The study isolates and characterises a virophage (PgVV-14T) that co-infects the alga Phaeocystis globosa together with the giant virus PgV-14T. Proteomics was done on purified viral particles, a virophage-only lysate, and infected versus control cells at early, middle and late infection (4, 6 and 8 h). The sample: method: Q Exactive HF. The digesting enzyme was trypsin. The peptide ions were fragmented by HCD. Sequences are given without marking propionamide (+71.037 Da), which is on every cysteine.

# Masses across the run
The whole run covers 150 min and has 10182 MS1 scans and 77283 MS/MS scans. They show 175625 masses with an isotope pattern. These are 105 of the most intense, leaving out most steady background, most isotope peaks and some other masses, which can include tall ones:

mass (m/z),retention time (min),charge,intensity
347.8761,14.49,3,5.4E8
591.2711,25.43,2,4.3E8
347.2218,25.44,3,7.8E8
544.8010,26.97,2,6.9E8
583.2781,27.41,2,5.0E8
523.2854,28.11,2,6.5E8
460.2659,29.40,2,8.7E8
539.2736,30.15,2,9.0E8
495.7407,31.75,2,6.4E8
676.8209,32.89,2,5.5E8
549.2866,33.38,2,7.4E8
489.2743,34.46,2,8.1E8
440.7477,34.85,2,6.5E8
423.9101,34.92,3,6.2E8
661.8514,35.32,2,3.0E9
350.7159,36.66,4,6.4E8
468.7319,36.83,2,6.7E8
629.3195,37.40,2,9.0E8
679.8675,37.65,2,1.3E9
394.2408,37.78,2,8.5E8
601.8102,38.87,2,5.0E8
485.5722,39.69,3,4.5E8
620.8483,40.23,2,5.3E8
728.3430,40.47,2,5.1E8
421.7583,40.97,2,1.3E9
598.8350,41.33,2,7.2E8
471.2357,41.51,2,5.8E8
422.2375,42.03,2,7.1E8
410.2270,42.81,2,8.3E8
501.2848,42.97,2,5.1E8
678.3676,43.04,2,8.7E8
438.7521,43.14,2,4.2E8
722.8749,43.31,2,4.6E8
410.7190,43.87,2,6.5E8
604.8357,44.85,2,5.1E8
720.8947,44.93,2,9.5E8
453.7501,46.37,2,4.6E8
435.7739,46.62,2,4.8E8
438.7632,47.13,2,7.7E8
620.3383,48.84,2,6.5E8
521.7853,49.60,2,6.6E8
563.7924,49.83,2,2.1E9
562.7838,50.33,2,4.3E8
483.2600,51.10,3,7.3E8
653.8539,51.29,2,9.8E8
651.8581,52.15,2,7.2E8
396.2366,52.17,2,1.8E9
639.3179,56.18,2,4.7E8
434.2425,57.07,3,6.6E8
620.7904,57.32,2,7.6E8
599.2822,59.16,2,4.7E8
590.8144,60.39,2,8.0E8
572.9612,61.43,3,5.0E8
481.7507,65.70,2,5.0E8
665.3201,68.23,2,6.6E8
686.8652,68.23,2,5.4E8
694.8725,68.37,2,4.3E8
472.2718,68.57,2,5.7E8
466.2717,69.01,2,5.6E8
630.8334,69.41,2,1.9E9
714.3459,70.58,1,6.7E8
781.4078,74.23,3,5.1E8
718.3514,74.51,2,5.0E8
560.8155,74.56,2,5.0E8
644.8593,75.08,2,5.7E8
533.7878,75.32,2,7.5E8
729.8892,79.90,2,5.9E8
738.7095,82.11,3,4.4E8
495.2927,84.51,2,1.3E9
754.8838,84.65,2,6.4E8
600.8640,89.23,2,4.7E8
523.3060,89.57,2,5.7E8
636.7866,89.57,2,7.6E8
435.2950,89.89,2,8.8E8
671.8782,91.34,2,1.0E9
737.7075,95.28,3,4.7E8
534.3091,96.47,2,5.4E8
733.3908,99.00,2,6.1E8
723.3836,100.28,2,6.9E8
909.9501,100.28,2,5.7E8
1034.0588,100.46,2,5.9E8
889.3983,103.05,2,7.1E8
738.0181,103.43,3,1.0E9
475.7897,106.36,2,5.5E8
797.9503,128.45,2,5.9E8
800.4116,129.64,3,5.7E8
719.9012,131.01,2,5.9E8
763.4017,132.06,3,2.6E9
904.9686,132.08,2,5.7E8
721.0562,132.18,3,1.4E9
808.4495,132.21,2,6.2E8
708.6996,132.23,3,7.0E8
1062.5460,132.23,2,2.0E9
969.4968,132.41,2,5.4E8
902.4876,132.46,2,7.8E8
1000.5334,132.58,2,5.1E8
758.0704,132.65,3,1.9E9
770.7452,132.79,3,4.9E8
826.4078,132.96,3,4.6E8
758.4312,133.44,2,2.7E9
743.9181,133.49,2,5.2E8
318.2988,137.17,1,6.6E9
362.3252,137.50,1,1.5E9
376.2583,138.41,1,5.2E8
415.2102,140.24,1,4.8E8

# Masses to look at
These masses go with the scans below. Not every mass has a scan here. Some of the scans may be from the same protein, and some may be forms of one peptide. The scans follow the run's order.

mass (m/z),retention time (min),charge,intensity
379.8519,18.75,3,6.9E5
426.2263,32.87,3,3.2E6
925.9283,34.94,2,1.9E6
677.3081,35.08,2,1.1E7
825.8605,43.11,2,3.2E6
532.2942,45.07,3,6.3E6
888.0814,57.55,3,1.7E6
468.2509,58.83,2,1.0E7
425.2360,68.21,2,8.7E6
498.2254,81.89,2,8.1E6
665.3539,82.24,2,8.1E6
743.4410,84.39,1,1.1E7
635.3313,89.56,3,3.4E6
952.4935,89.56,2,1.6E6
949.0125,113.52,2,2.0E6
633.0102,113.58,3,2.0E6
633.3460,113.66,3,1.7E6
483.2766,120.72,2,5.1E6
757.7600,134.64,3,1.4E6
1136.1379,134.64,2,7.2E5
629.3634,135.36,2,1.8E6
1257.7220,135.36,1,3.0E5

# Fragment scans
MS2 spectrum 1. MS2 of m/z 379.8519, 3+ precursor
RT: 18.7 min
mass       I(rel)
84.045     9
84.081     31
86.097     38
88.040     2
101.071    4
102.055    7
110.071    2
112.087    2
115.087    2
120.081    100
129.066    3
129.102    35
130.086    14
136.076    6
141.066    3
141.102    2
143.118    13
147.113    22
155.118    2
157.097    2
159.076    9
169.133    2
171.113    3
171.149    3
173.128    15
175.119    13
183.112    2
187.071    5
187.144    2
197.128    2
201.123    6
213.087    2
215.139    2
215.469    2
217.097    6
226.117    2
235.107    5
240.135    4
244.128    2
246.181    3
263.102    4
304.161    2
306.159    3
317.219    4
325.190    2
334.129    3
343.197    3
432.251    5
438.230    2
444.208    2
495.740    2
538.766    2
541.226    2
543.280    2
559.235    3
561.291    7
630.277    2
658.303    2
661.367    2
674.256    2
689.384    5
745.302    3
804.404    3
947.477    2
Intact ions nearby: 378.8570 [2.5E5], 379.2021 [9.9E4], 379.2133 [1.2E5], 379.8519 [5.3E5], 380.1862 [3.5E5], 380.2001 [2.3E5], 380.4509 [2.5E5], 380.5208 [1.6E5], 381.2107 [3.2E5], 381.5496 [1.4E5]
Candidate sequences:
1) FDADKEDAVK (99%)
Assigned peaks: 84.045 imm(E-H2O), 84.081 imm(K-NH3), 88.040 imm(D), 102.055 imm(E), 120.081 imm(F), 129.102 y(1)-H2O, 130.086 y(1)-NH3, 147.113 y(1), 235.107 a(2), 246.181 y(2), 263.102 b(2), 317.219 y(3), 432.251 y(4), 438.230 y(8)²⁺, 444.208 internal ADKE, 495.740 y(9)²⁺, 543.280 y(5)-H2O, 561.291 y(5), 689.384 y(6), 804.404 y(7)

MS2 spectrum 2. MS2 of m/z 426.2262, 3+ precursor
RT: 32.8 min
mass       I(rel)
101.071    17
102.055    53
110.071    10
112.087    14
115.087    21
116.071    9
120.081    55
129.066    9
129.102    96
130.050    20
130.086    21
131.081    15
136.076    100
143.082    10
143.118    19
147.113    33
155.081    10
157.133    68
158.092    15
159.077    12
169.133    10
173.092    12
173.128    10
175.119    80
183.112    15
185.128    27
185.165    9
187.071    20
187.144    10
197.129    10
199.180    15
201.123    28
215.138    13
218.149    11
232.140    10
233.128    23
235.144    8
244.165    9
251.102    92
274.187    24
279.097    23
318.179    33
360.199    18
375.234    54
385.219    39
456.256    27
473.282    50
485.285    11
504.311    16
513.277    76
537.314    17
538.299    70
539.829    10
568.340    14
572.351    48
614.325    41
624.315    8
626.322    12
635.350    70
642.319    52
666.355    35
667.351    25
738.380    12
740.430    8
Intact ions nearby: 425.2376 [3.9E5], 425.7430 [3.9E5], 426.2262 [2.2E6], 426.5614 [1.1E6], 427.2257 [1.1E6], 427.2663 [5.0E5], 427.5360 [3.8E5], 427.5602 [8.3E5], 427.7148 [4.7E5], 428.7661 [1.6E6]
Candidate sequences:
1) RLDAGEPYTVR (99%)
Assigned peaks: 102.055 imm(E), 112.087 imm(R-NH3), 136.076 imm(Y), 158.092 y(1)-NH3, 175.119 y(1), 274.187 y(2), 318.179 y(5)²⁺, 375.234 y(3), 385.219 b(3), 456.256 b(4), 485.285 a(5), 513.277 b(5), 538.299 y(4), 614.325 a(6), 624.315 b(6)-H2O, 635.350 y(5), 642.319 b(6)

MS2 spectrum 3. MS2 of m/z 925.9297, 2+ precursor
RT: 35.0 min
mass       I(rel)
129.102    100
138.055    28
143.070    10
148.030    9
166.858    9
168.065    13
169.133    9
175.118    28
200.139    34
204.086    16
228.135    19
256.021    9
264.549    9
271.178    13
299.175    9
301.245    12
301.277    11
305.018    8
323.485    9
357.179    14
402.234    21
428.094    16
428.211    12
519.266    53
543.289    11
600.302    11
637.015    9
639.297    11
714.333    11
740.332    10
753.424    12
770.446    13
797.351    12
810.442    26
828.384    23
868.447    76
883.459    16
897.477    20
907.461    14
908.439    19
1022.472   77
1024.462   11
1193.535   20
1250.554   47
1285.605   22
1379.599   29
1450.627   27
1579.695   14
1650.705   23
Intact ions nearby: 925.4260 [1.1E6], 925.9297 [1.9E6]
Candidate sequences:
1) AKAEAEGGNPQYDGTWR with an M+1 precursor (99%)
Assigned peaks: 175.118 y(1), 200.139 b(2), 271.178 b(3), 519.266 y(4), 600.302 b(6), 714.333 b(8), 797.351 y(6), 828.384 b(9), 1022.472 y(8), 1193.535 y(10), 1250.554 y(11), 1379.599 y(12), 1450.627 y(13), 1579.695 y(14), 1650.705 y(15)

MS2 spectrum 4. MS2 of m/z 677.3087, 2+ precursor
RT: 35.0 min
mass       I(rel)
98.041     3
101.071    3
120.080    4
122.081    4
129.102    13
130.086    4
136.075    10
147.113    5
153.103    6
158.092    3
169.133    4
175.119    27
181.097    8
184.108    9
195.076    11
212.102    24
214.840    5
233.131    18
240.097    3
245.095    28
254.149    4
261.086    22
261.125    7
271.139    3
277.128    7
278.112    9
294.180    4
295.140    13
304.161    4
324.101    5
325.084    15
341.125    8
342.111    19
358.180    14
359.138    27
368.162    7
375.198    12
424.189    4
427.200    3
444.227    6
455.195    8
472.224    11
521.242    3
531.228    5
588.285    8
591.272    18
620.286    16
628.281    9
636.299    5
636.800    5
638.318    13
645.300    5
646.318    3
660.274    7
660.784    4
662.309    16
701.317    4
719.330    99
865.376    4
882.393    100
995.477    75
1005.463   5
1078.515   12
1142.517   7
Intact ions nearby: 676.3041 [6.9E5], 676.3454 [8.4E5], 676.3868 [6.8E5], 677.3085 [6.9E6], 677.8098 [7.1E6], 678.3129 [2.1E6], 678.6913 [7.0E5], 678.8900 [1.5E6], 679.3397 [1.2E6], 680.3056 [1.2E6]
Candidate sequences:
1) NPM[+15.9949]LYGASEAER (99%)
Assigned peaks: 136.075 imm(Y), 158.092 y(1)-NH3, 175.119 y(1), 184.108 a(2), 195.076 b(2)-NH3, 212.102 b(2), 233.131 internal M[+15.9949]L-CO, 245.095 internal PM[+15.9949], 261.125 internal M[+15.9949]L, 295.140 b(3)-CH4SO, 304.161 y(2), 341.125 b(3)-H2O, 342.111 b(3)-NH3, 358.180 internal PM[+15.9949]L, 359.138 b(3), 375.198 y(3), 424.189 internal M[+15.9949]LY, 444.227 a(4), 455.195 b(4)-NH3, 472.224 b(4), 521.242 internal PM[+15.9949]LY, 588.285 y(11)-CH4SO²⁺, 591.272 y(5), 620.286 y(11)²⁺, 662.309 y(6), 701.317 y(7)-H2O, 719.330 y(7), 882.393 y(8), 995.477 y(9), 1078.515 y(10)-CH4SO, 1142.517 y(10)

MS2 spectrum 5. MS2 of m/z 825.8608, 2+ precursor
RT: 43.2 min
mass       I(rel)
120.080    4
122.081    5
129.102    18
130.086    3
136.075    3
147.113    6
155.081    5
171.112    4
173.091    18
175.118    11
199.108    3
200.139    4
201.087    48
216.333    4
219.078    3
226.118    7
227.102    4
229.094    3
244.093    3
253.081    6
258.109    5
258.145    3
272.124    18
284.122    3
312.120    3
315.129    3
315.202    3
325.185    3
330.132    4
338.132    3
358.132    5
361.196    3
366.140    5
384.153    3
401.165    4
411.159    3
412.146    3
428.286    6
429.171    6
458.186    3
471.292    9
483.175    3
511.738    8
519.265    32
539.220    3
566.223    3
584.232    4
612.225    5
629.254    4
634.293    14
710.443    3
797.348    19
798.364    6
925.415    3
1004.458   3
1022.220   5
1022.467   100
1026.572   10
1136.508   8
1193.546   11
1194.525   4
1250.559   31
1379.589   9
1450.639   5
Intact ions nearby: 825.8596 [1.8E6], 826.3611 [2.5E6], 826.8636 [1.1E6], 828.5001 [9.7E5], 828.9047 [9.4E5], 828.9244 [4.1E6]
Candidate sequences:
1) AEAEGGNPQYDGTWR (99%)
Assigned peaks: 136.075 imm(Y), 173.091 a(2), 175.118 y(1), 201.087 b(2), 226.118 internal PQ, 229.094 internal GGN, 244.093 internal EGG, 258.109 internal AEG, 272.124 b(3), 312.120 internal EAE-H2O, 315.129 internal AEGG, 330.132 internal EAE, 358.132 internal EGGN, 361.196 y(2), 401.165 b(4), 458.186 b(5), 511.738 y(8)²⁺, 519.265 y(4), 612.225 b(7)-NH3, 629.254 b(7), 634.293 y(5), 797.348 y(6), 925.415 y(7), 1004.458 y(8)-H2O, 1022.467 y(8), 1136.508 y(9), 1193.546 y(10), 1250.559 y(11), 1379.589 y(12), 1450.639 y(13)

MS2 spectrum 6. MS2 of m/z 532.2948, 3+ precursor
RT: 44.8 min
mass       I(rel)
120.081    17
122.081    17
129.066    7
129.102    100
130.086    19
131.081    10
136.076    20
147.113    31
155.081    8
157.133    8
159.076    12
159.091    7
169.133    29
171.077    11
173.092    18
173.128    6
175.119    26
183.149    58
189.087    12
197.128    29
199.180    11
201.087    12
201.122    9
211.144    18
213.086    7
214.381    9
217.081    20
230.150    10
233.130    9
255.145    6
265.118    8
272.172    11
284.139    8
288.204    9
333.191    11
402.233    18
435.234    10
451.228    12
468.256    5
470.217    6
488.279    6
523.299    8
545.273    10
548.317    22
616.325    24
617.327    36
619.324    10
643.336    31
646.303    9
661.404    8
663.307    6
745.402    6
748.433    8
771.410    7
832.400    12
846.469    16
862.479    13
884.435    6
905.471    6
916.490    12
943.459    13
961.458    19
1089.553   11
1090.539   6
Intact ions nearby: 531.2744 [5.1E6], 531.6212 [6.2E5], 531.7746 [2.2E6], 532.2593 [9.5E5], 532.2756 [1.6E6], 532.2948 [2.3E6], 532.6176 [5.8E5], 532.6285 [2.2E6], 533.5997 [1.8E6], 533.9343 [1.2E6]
Candidate sequences:
1) VPIPVKESVDEPSAK (99%)
Assigned peaks: 129.102 y(1)-H2O, 130.086 y(1)-NH3, 147.113 y(1), 169.133 a(2), 197.128 b(2), 201.122 y(2)-NH3, 402.233 y(4), 545.273 y(10)²⁺, 643.336 y(12)²⁺, 646.303 y(6), 832.400 y(8), 961.458 y(9), 1089.553 y(10)

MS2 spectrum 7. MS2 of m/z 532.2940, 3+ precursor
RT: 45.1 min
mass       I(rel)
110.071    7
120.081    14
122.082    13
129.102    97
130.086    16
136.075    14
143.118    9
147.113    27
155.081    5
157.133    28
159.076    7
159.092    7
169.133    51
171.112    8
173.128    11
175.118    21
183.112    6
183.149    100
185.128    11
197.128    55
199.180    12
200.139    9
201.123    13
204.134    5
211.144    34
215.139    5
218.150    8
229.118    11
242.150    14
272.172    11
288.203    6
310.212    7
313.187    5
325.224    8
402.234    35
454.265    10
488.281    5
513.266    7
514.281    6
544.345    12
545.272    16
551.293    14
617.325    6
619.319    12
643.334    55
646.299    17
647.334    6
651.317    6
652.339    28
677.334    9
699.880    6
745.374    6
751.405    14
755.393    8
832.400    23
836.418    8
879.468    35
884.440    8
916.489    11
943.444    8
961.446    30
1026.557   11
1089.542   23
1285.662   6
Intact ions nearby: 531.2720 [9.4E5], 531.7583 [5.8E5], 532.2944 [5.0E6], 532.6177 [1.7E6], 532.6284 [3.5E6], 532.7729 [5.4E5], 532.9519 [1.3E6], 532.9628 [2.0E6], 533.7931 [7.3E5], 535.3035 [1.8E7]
Same precursor as scan 6 and at about the same time. The peaks in common include that scan's y(1), y(4), y(6), y(8), y(9), y(10), y(10)²⁺ and y(12)²⁺.
Candidate sequences:
1) VPIPVKESVDEPSAK (99%)
Assigned peaks: 129.102 y(1)-H2O, 130.086 y(1)-NH3, 147.113 y(1), 169.133 a(2), 197.128 b(2), 200.139 y(2)-H2O, 201.123 y(2)-NH3, 218.150 y(2), 310.212 b(3), 325.224 internal PVK, 402.234 y(4), 454.265 internal PVKE, 513.266 y(5)-H2O, 545.272 y(10)²⁺, 643.334 y(12)²⁺, 646.299 y(6), 699.880 y(13)²⁺, 745.374 y(7), 832.400 y(8), 943.444 y(9)-H2O, 961.446 y(9), 1089.542 y(10), 1285.662 y(12)

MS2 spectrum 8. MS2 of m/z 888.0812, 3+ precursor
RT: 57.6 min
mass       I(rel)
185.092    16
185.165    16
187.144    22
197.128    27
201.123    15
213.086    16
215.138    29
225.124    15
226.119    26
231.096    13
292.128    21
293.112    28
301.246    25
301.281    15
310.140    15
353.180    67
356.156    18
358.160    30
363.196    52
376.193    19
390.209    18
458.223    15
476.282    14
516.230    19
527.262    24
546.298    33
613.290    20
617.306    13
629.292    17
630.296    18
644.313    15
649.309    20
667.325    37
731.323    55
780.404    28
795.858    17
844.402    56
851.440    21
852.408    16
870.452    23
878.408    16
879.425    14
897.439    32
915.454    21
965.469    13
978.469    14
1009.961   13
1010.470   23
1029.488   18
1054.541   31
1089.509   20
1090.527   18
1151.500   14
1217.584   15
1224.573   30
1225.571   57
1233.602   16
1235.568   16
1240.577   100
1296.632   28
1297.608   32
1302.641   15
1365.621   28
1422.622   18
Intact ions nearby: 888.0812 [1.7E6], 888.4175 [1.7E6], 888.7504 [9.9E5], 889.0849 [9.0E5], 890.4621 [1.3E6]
Candidate sequences: no reliable match

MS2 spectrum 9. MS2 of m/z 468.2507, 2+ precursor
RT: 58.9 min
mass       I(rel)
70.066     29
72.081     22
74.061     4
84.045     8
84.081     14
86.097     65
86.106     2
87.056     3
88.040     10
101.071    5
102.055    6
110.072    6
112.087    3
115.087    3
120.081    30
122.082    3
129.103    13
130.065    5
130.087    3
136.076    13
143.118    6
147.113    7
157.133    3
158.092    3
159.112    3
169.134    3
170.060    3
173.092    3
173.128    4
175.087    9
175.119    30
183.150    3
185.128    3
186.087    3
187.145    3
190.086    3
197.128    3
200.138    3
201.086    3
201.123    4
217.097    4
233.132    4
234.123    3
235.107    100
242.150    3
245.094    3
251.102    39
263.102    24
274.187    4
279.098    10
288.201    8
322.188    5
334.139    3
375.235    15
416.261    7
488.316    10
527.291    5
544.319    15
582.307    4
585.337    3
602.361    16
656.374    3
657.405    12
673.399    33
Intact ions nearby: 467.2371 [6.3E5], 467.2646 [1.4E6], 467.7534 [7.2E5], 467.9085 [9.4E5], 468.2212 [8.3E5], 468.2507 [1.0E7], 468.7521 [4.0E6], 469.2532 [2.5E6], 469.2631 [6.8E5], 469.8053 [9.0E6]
Candidate sequences:
1) DFANITVR (99%)
Assigned peaks: 72.081 imm(V), 74.061 imm(T), 86.097 imm(L/I), 87.056 imm(N), 88.040 a(1), 112.087 imm(R-NH3), 120.081 imm(F), 158.092 y(1)-NH3, 173.128 internal TV-CO, 175.119 y(1), 186.087 internal AN, 201.123 internal TV, 235.107 a(2), 245.094 b(2)-H2O, 263.102 b(2), 274.187 y(2), 334.139 b(3), 375.235 y(3), 488.316 y(4), 585.337 y(5)-NH3, 602.361 y(5), 656.374 y(6)-NH3, 673.399 y(6)

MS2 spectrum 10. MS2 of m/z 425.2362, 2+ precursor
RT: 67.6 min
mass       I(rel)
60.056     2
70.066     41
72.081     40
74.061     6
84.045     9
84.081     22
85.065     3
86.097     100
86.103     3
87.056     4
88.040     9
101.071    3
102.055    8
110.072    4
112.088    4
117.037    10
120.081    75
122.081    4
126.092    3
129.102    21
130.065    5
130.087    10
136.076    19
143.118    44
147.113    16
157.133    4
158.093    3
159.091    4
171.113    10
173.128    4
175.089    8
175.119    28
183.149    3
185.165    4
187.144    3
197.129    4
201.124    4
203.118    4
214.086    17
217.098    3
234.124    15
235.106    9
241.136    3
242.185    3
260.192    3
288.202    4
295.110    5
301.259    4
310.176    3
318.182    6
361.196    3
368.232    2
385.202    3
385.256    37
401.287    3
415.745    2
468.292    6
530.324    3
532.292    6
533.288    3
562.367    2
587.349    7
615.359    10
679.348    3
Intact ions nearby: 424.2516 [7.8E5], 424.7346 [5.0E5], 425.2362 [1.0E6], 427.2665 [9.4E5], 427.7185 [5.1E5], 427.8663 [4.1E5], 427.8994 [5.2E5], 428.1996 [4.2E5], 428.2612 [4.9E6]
Candidate sequences:
1) GLFM[+15.9949]PLR (95%)
Assigned peaks: 70.066 imm(P), 86.097 imm(L/I), 112.088 imm(R-NH3), 120.081 imm(F), 143.118 a(2), 158.093 y(1)-NH3, 171.113 b(2), 175.119 y(1), 288.202 y(2), 295.110 internal FM[+15.9949], 318.182 b(3), 368.232 y(3)-NH3, 385.256 y(3), 468.292 y(4)-CH4SO, 532.292 y(4), 615.359 y(5)-CH4SO

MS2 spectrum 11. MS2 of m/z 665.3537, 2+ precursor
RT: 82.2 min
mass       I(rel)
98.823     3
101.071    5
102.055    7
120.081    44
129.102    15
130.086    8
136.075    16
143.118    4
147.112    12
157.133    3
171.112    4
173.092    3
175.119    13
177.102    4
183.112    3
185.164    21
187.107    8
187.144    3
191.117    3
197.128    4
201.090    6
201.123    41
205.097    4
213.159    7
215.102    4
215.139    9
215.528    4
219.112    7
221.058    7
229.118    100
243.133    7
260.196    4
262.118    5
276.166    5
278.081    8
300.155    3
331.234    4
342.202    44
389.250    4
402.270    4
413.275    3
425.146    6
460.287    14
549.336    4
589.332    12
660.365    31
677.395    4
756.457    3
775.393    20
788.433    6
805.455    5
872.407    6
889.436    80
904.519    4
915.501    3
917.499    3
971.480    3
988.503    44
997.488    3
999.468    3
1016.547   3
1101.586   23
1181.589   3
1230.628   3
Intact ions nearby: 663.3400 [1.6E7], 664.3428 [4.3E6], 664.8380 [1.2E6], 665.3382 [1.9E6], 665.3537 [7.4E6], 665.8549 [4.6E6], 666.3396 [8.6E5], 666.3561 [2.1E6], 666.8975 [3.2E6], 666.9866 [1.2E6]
Candidate sequences:
1) VELVNDAEALTR (99%)
Assigned peaks: 102.055 imm(E), 175.119 y(1), 185.164 internal LV-CO, 187.144 internal LT-CO, 197.128 internal LT-H2O, 201.123 a(2), 213.159 internal LV, 215.139 internal LT, 229.118 b(2), 243.133 internal EL, 276.166 y(2), 342.202 b(3), 389.250 y(3), 460.287 y(4), 589.332 y(5), 660.365 y(6), 775.393 y(7), 872.407 y(8)-NH3, 889.436 y(8), 971.480 y(9)-NH3, 988.503 y(9), 1101.586 y(10), 1230.628 y(11)

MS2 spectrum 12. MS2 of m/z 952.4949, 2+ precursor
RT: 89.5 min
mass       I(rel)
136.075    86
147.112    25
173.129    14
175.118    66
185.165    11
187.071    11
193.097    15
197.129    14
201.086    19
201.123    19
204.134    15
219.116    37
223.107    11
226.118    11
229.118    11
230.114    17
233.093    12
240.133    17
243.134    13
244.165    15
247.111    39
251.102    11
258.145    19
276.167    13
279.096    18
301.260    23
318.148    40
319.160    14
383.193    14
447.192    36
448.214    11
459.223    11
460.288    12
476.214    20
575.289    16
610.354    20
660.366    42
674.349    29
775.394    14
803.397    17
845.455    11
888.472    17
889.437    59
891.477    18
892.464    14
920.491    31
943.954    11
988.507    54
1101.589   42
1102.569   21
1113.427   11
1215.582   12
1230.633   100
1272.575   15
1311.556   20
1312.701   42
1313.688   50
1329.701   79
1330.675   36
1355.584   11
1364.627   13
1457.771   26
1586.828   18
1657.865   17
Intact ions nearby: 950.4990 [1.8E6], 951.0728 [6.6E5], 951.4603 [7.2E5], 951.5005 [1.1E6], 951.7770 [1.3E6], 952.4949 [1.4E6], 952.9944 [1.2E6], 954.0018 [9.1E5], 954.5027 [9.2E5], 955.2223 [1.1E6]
Relative to scan 11, this peptide measures about 574.28 Da heavier. The peaks in common include scan 11's y(2), y(4), y(6), y(7), y(8), y(9), y(10) and y(11). Shifted by that mass: that scan's b(2) to 803.397 (b(7) here).
Candidate sequences:
1) MVSEKVELVNDAEALTR (99%)
Assigned peaks: 175.118 y(1), 187.071 internal DA, 201.086 internal AE, 201.123 internal VE-CO, 229.118 internal VE, 240.133 internal EK-H2O, 243.134 internal EL, 258.145 internal EK, 276.167 y(2), 318.148 b(3), 447.192 b(4), 460.288 y(4), 575.289 b(5), 660.366 y(6), 674.349 b(6), 775.394 y(7), 803.397 b(7), 889.437 y(8), 988.507 y(9), 1101.589 y(10), 1230.633 y(11), 1329.701 y(12), 1586.828 y(14)

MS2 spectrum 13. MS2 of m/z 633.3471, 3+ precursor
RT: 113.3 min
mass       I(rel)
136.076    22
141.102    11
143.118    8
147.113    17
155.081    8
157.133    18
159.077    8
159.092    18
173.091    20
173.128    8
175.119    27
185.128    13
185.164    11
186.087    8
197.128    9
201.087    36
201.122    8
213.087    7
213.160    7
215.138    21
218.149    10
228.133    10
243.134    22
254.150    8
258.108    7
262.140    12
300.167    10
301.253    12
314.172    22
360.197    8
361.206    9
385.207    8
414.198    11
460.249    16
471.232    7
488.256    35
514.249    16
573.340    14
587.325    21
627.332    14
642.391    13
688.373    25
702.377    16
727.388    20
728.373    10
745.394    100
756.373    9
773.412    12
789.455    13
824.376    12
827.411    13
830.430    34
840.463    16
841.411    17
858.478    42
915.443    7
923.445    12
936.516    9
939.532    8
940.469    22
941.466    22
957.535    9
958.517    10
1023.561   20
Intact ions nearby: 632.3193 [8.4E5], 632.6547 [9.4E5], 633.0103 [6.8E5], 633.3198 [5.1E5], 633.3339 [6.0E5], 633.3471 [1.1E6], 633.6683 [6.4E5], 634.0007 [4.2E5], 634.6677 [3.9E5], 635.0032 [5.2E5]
Candidate sequences:
1) LADNLNAEVVLGTVQNAR with an M+1 precursor (99%)
Assigned peaks: 157.133 a(2), 159.077 internal GT, 173.091 internal AE-CO, 173.128 internal TV-CO, 175.119 y(1), 185.128 b(2), 185.164 internal VL-CO, 186.087 internal NA, 201.087 internal AE, 201.122 internal TV, 213.160 internal VL, 228.133 internal NL, 360.197 y(3), 414.198 b(4), 471.232 y(4)-NH3, 488.256 y(4), 587.325 y(5), 627.332 p-NH3³⁺, 688.373 y(6), 727.388 y(7)-H2O, 728.373 y(7)-NH3, 745.394 y(7), 824.376 b(8)-NH3, 840.463 y(8)-H2O, 841.411 b(8), 858.478 y(8), 923.445 b(9)-NH3, 939.532 y(9)-H2O, 940.469 b(9), 941.466 b(9)+i

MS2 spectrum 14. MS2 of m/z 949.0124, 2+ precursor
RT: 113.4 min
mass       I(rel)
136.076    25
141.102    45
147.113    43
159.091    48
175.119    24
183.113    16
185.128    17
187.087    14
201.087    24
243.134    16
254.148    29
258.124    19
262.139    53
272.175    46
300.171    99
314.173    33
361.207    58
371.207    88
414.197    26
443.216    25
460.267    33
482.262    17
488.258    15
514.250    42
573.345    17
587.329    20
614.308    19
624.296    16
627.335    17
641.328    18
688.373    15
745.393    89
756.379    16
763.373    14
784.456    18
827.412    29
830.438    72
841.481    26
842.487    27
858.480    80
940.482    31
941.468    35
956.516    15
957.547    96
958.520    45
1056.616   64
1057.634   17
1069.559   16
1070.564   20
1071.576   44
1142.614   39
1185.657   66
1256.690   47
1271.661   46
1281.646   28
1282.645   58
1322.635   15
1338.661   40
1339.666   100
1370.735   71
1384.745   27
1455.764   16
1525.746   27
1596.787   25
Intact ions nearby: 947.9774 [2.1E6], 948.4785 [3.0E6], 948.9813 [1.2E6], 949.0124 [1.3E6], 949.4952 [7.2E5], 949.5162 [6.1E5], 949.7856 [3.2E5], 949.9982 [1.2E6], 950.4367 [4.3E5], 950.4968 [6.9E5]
Candidate sequences:
1) LADNLNAEVVLGTVQNAR (99%)
Assigned peaks: 175.119 y(1), 185.128 b(2), 414.197 b(4), 488.258 y(4), 587.329 y(5), 624.296 b(6)-NH3, 641.328 b(6), 688.373 y(6), 745.393 y(7), 858.480 y(8), 940.482 b(9), 957.547 y(9), 1056.616 y(10), 1185.657 y(11), 1256.690 y(12), 1370.735 y(13)
Likely interfering peptide: IWAWGPDNNGPNIVVDK (2+, m/z 947.98): 147.113 y(1), 262.139 y(2), 300.171 b(2), 361.207 y(3), 371.207 b(3), 614.308 b(5), 784.456 y(7), 841.481 y(8), 1069.559 y(10), 1281.646 y(12), 1338.661 y(13)

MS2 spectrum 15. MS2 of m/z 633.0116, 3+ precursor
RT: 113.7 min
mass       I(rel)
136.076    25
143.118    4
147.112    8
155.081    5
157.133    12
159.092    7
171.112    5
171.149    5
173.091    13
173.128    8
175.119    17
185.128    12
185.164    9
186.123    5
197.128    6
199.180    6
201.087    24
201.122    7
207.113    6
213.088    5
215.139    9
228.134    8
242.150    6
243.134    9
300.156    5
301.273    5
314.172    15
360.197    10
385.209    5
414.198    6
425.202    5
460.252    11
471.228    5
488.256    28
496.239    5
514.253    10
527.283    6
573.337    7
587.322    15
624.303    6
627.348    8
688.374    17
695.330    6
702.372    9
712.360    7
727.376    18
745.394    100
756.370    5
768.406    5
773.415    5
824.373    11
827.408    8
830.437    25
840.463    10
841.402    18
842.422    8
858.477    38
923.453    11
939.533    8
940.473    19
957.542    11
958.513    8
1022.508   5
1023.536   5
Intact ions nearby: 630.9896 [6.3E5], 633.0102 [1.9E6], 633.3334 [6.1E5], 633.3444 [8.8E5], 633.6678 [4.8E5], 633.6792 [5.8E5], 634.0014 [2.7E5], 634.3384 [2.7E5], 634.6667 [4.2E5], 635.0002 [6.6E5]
The same neutral mass as scan 14, in a different charge state and at about the same time. Recurring here: that scan's b(9), y(1), y(4), y(5), y(6), y(7), y(8) and y(9).
Candidate sequences:
1) LADNLNAEVVLGTVQNAR (99%)
Assigned peaks: 143.118 internal LG-CO, 157.133 a(2), 171.112 internal LG, 173.091 internal AE-CO, 173.128 internal TV-CO, 175.119 y(1), 185.128 b(2), 201.087 internal AE, 201.122 internal TV, 228.134 internal NL, 300.156 b(3), 360.197 y(3), 414.198 b(4), 471.228 y(4)-NH3, 488.256 y(4), 527.283 b(5), 587.322 y(5), 624.303 b(6)-NH3, 688.374 y(6), 695.330 b(7)-NH3, 712.360 b(7), 727.376 y(7)-H2O, 745.394 y(7), 824.373 b(8)-NH3, 840.463 y(8)-H2O, 841.402 b(8), 858.477 y(8), 923.453 b(9)-NH3, 939.533 y(9)-H2O, 940.473 b(9), 957.542 y(9), 1022.508 b(10)-NH3

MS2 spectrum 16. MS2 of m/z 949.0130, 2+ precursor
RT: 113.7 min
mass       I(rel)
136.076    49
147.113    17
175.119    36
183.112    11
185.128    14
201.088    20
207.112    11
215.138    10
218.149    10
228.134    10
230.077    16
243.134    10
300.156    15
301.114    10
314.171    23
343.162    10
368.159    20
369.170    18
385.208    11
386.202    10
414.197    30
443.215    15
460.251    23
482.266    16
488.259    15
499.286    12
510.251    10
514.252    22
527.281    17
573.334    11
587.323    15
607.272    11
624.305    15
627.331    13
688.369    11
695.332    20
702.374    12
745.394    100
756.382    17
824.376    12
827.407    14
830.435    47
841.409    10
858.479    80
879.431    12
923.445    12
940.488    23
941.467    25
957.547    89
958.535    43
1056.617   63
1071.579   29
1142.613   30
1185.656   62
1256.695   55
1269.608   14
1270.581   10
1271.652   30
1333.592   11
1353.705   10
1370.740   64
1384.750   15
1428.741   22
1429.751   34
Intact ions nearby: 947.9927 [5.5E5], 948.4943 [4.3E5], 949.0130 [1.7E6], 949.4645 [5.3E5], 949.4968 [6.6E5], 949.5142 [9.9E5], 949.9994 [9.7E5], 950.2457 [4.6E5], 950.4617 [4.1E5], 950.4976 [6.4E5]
Same precursor as scan 14 and at about the same time. Shared peaks include that scan's y(6), y(7), y(8), y(9), y(10), y(11), y(12) and y(13).
Candidate sequences:
1) LADNLNAEVVLGTVQNAR (99%)
Assigned peaks: 175.119 y(1), 185.128 b(2), 201.088 internal AE, 228.134 internal NL, 230.077 internal DN, 300.156 b(3), 301.114 internal ADN, 343.162 internal DNL, 386.202 a(4), 414.197 b(4), 488.259 y(4), 499.286 a(5), 510.251 b(5)-NH3, 527.281 b(5), 587.323 y(5), 624.305 b(6)-NH3, 688.369 y(6), 695.332 b(7)-NH3, 745.394 y(7), 824.376 b(8)-NH3, 841.409 b(8), 858.479 y(8), 923.445 b(9)-NH3, 957.547 y(9), 1056.617 y(10), 1185.656 y(11), 1256.695 y(12), 1353.705 y(13)-NH3, 1370.740 y(13)

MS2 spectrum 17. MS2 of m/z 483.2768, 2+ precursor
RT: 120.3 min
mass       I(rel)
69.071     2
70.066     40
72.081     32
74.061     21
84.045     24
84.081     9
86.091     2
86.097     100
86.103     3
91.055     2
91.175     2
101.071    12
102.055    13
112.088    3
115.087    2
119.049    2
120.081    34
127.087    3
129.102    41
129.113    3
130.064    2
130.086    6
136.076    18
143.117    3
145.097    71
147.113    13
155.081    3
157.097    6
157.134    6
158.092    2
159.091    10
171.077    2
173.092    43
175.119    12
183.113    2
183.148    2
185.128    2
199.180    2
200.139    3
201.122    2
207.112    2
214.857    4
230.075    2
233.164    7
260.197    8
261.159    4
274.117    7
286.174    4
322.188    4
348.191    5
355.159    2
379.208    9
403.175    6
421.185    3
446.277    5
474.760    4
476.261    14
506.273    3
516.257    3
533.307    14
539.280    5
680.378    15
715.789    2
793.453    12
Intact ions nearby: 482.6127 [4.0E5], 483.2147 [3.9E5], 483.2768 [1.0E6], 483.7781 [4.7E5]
Candidate sequences:
1) TALFSWLK (99%)
Assigned peaks: 74.061 a(1), 84.081 imm(K-NH3), 86.097 imm(L/I), 120.081 imm(F), 129.102 y(1)-H2O, 130.086 y(1)-NH3, 145.097 a(2), 147.113 y(1), 155.081 b(2)-H2O, 157.134 internal AL-CO, 159.091 imm(W), 173.092 b(2), 185.128 internal AL, 233.164 internal LF-CO, 260.197 y(2), 261.159 internal LF, 274.117 internal SW, 286.174 b(3), 348.191 internal LFS, 403.175 internal FSW-H2O, 421.185 internal FSW, 446.277 y(3), 474.760 p-NH3²⁺, 533.307 y(4), 680.378 y(5), 793.453 y(6)

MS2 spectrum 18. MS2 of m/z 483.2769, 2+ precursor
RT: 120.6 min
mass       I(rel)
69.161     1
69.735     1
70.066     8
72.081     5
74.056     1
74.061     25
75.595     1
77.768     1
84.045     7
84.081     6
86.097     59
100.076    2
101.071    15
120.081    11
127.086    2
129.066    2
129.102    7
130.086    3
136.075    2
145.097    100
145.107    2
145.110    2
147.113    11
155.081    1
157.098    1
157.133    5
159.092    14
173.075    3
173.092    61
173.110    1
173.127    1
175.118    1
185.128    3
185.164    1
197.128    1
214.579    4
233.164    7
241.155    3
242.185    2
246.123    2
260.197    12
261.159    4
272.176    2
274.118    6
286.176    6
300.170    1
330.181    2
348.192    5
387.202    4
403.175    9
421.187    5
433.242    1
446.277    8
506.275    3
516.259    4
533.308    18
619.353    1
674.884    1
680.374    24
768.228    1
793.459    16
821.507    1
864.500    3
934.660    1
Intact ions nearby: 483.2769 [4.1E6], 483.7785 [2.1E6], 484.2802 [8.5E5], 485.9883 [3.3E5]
The same precursor as scan 17 and at about the same time. Shared peaks include that scan's b(2), b(3), y(1), y(2), y(3), y(4), y(5) and y(6).
Candidate sequences:
1) TALFSWLK (99%)
Assigned peaks: 74.061 a(1), 84.081 imm(K-NH3), 86.097 imm(L/I), 120.081 imm(F), 129.102 y(1)-H2O, 130.086 y(1)-NH3, 145.097 a(2), 147.113 y(1), 155.081 b(2)-H2O, 157.133 internal AL-CO, 159.092 imm(W), 173.092 b(2), 185.128 internal AL, 233.164 internal LF-CO, 242.185 y(2)-H2O, 246.123 internal SW-CO, 260.197 y(2), 261.159 internal LF, 272.176 internal WL-CO, 274.118 internal SW, 286.176 b(3), 300.170 internal WL, 330.181 internal LFS-H2O, 348.192 internal LFS, 387.202 internal SWL, 403.175 internal FSW-H2O, 421.187 internal FSW, 433.242 b(4), 446.277 y(3), 533.308 y(4), 680.374 y(5), 793.459 y(6), 864.500 y(7)

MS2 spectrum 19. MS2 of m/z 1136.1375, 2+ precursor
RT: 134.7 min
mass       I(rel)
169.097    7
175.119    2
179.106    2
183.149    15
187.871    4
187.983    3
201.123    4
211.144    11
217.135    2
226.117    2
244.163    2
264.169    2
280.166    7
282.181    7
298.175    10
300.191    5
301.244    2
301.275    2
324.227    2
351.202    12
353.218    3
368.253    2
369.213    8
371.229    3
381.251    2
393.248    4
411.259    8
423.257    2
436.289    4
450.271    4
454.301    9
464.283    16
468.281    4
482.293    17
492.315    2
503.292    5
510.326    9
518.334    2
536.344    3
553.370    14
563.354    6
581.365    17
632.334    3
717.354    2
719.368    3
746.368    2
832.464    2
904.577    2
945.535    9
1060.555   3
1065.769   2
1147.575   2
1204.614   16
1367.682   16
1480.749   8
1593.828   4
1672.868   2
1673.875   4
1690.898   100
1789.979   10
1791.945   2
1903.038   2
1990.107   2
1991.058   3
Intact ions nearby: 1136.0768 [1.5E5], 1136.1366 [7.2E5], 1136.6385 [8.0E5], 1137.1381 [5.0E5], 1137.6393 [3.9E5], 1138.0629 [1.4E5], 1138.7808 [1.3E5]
Candidate sequences:
1) APISLVPLLYGSDLISELNTR (99%)
Assigned peaks: 169.097 b(2), 175.119 y(1), 183.149 internal PI-CO, 201.123 internal IS, 211.144 internal PI, 264.169 b(3)-H2O, 280.166 internal PIS-H2O, 282.181 b(3), 298.175 internal PIS, 300.191 internal SLV, 324.227 internal PLL, 351.202 b(4)-H2O, 369.213 b(4), 411.259 internal PISL, 454.301 a(5), 464.283 b(5)-H2O, 482.293 b(5), 503.292 y(4), 510.326 internal PISLV, 553.370 a(6), 563.354 b(6)-H2O, 581.365 b(6), 632.334 y(5), 719.368 y(6), 832.464 y(7), 904.577 b(9), 945.535 y(8), 1060.555 y(9), 1147.575 y(10), 1204.614 y(11), 1367.682 y(12), 1480.749 y(13), 1593.828 y(14), 1672.868 y(15)-H2O, 1673.875 y(15)-NH3, 1690.898 y(15), 1789.979 y(16), 1903.038 y(17), 1990.107 y(18)

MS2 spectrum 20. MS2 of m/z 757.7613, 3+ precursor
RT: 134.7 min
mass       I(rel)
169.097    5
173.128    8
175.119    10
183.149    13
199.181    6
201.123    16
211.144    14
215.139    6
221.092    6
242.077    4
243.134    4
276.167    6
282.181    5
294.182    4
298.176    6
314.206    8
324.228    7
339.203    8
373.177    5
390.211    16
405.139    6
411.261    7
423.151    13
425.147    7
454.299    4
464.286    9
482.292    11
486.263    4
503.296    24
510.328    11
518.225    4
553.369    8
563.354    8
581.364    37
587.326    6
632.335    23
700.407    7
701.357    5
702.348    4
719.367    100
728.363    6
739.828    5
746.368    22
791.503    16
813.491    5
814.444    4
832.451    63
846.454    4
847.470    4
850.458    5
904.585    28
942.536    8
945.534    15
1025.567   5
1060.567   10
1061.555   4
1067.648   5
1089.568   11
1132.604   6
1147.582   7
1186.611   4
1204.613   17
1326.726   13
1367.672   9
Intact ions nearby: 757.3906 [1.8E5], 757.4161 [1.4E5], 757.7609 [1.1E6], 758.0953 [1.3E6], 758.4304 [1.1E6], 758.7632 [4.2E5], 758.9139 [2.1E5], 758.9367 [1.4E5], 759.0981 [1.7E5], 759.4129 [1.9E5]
The same neutral mass as scan 19, in a different charge state and at about the same time. Shared peaks include that scan's y(4), y(5), y(6), y(7), y(8), y(9), y(11) and y(12).
Candidate sequences:
1) APISLVPLLYGSDLISELNTR (99%)
Assigned peaks: 169.097 b(2), 173.128 internal IS-CO, 175.119 y(1), 183.149 internal PI-CO, 201.123 internal IS, 211.144 internal PI, 215.139 internal EL-CO, 221.092 internal YG, 243.134 internal EL, 276.167 y(2), 282.181 b(3), 298.176 internal PIS, 314.206 internal ISL, 324.228 internal PLL, 390.211 y(3), 411.261 internal PISL, 423.151 internal YGSD, 454.299 a(5), 464.286 b(5)-H2O, 482.292 b(5), 486.263 y(4)-NH3, 503.296 y(4), 510.328 internal PISLV, 553.369 a(6), 563.354 b(6)-H2O, 581.364 b(6), 632.335 y(5), 701.357 y(6)-H2O, 719.367 y(6), 791.503 b(8), 814.444 y(7)-H2O, 832.451 y(7), 904.585 b(9), 945.534 y(8), 1060.567 y(9), 1067.648 b(10), 1186.611 y(11)-H2O, 1204.613 y(11), 1326.726 b(13), 1367.672 y(12)

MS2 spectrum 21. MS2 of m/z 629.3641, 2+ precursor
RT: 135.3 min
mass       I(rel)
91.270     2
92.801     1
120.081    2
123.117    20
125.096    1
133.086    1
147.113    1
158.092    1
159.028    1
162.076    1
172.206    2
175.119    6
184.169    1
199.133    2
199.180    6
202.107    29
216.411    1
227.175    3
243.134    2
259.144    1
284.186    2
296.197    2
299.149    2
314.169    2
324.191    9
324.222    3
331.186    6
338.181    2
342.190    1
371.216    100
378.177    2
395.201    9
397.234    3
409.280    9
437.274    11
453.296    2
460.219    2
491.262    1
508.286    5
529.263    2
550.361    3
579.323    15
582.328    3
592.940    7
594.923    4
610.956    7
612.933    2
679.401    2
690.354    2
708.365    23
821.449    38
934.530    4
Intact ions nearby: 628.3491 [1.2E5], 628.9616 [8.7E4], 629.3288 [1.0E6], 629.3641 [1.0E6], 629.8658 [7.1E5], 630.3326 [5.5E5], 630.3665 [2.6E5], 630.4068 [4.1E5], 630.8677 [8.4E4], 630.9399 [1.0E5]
Candidate sequences:
1) [-17.0265]-QVLILEALGYR (99%)
Assigned peaks: 158.092 y(1)-NH3, 175.119 y(1), 296.197 a(3), 314.169 internal LEA, 324.191 b(3), 338.181 y(2), 378.177 y(3)-NH3, 395.201 y(3), 409.280 a(4), 437.274 b(4), 491.262 y(4)-NH3, 508.286 y(4), 550.361 b(5), 579.323 y(5), 679.401 b(6), 690.354 y(6)-H2O, 708.365 y(6), 821.449 y(7), 934.530 y(8)

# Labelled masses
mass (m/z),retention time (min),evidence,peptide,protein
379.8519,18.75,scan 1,FDADKEDAVK,Uncharacterized protein (A0A7S0I4X0)
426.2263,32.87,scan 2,RLDAGEPYTVR,glutamate--tRNA ligase (A0A7S0EZM0)
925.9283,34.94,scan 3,AKAEAEGGNPQYDGTWR with an M+1 precursor,glutamate--tRNA ligase (A0A7S0EZM0)
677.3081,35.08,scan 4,NPM[+15.9949]LYGASEAER,Helicase C-terminal domain-containing protein (A0A7S0F2S2)
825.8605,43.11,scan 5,AEAEGGNPQYDGTWR,glutamate--tRNA ligase (A0A7S0EZM0)
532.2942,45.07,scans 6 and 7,VPIPVKESVDEPSAK,Helicase C-terminal domain-containing protein (A0A7S0F2S2)
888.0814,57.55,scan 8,no label,-
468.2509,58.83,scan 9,DFANITVR,Helicase C-terminal domain-containing protein (A0A7S0F2S2)
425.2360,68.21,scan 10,GLFM[+15.9949]PLR,glutamate--tRNA ligase (A0A7S0EZM0)
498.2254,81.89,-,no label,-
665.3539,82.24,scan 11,VELVNDAEALTR,glutamate--tRNA ligase (A0A7S0EZM0)
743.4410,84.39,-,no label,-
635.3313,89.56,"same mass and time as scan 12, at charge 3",MVSEKVELVNDAEALTR,glutamate--tRNA ligase (A0A7S0EZM0)
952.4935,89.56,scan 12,MVSEKVELVNDAEALTR,glutamate--tRNA ligase (A0A7S0EZM0)
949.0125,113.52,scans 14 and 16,LADNLNAEVVLGTVQNAR,Helicase C-terminal domain-containing protein (A0A7S0F2S2)
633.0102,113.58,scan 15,LADNLNAEVVLGTVQNAR,Helicase C-terminal domain-containing protein (A0A7S0F2S2)
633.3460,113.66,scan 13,LADNLNAEVVLGTVQNAR with an M+1 precursor,Helicase C-terminal domain-containing protein (A0A7S0F2S2)
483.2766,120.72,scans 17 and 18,TALFSWLK,glutamate--tRNA ligase (A0A7S0EZM0)
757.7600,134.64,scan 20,APISLVPLLYGSDLISELNTR,Uncharacterized protein (A0A7S0I4X0)
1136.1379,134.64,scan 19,APISLVPLLYGSDLISELNTR,Uncharacterized protein (A0A7S0I4X0)
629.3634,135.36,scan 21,[-17.0265]-QVLILEALGYR,glutamate--tRNA ligase (A0A7S0EZM0)
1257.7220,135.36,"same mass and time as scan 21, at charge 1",[-17.0265]-QVLILEALGYR,glutamate--tRNA ligase (A0A7S0EZM0)

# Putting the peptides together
- Scans 1, 19 and 20: 2 peptides of Uncharacterized protein (PANT1444_LOCUS20711, A0A7S0I4X0, Phaeocystis antarctica). These scans cover residues 218-238 and 337-346 of its 443 residues.
- Scans 2, 3, 5, 10, 11, 12, 17, 18 and 21: 8 peptides of glutamate--tRNA ligase (PANT1444_LOCUS14954, A0A7S0EZM0, Phaeocystis antarctica). These scans cover residues 32-39, 135-151, 161-171, 241-251, 386-402 and 470-476 of its 541 residues.
- Scans 4, 6, 7, 9, 13, 14, 15 and 16: 4 peptides of Helicase C-terminal domain-containing protein (PANT1444_LOCUS15774, A0A7S0F2S2, Phaeocystis antarctica). These scans cover residues 144-161, 179-190, 270-277 and 291-305 of its 327 residues.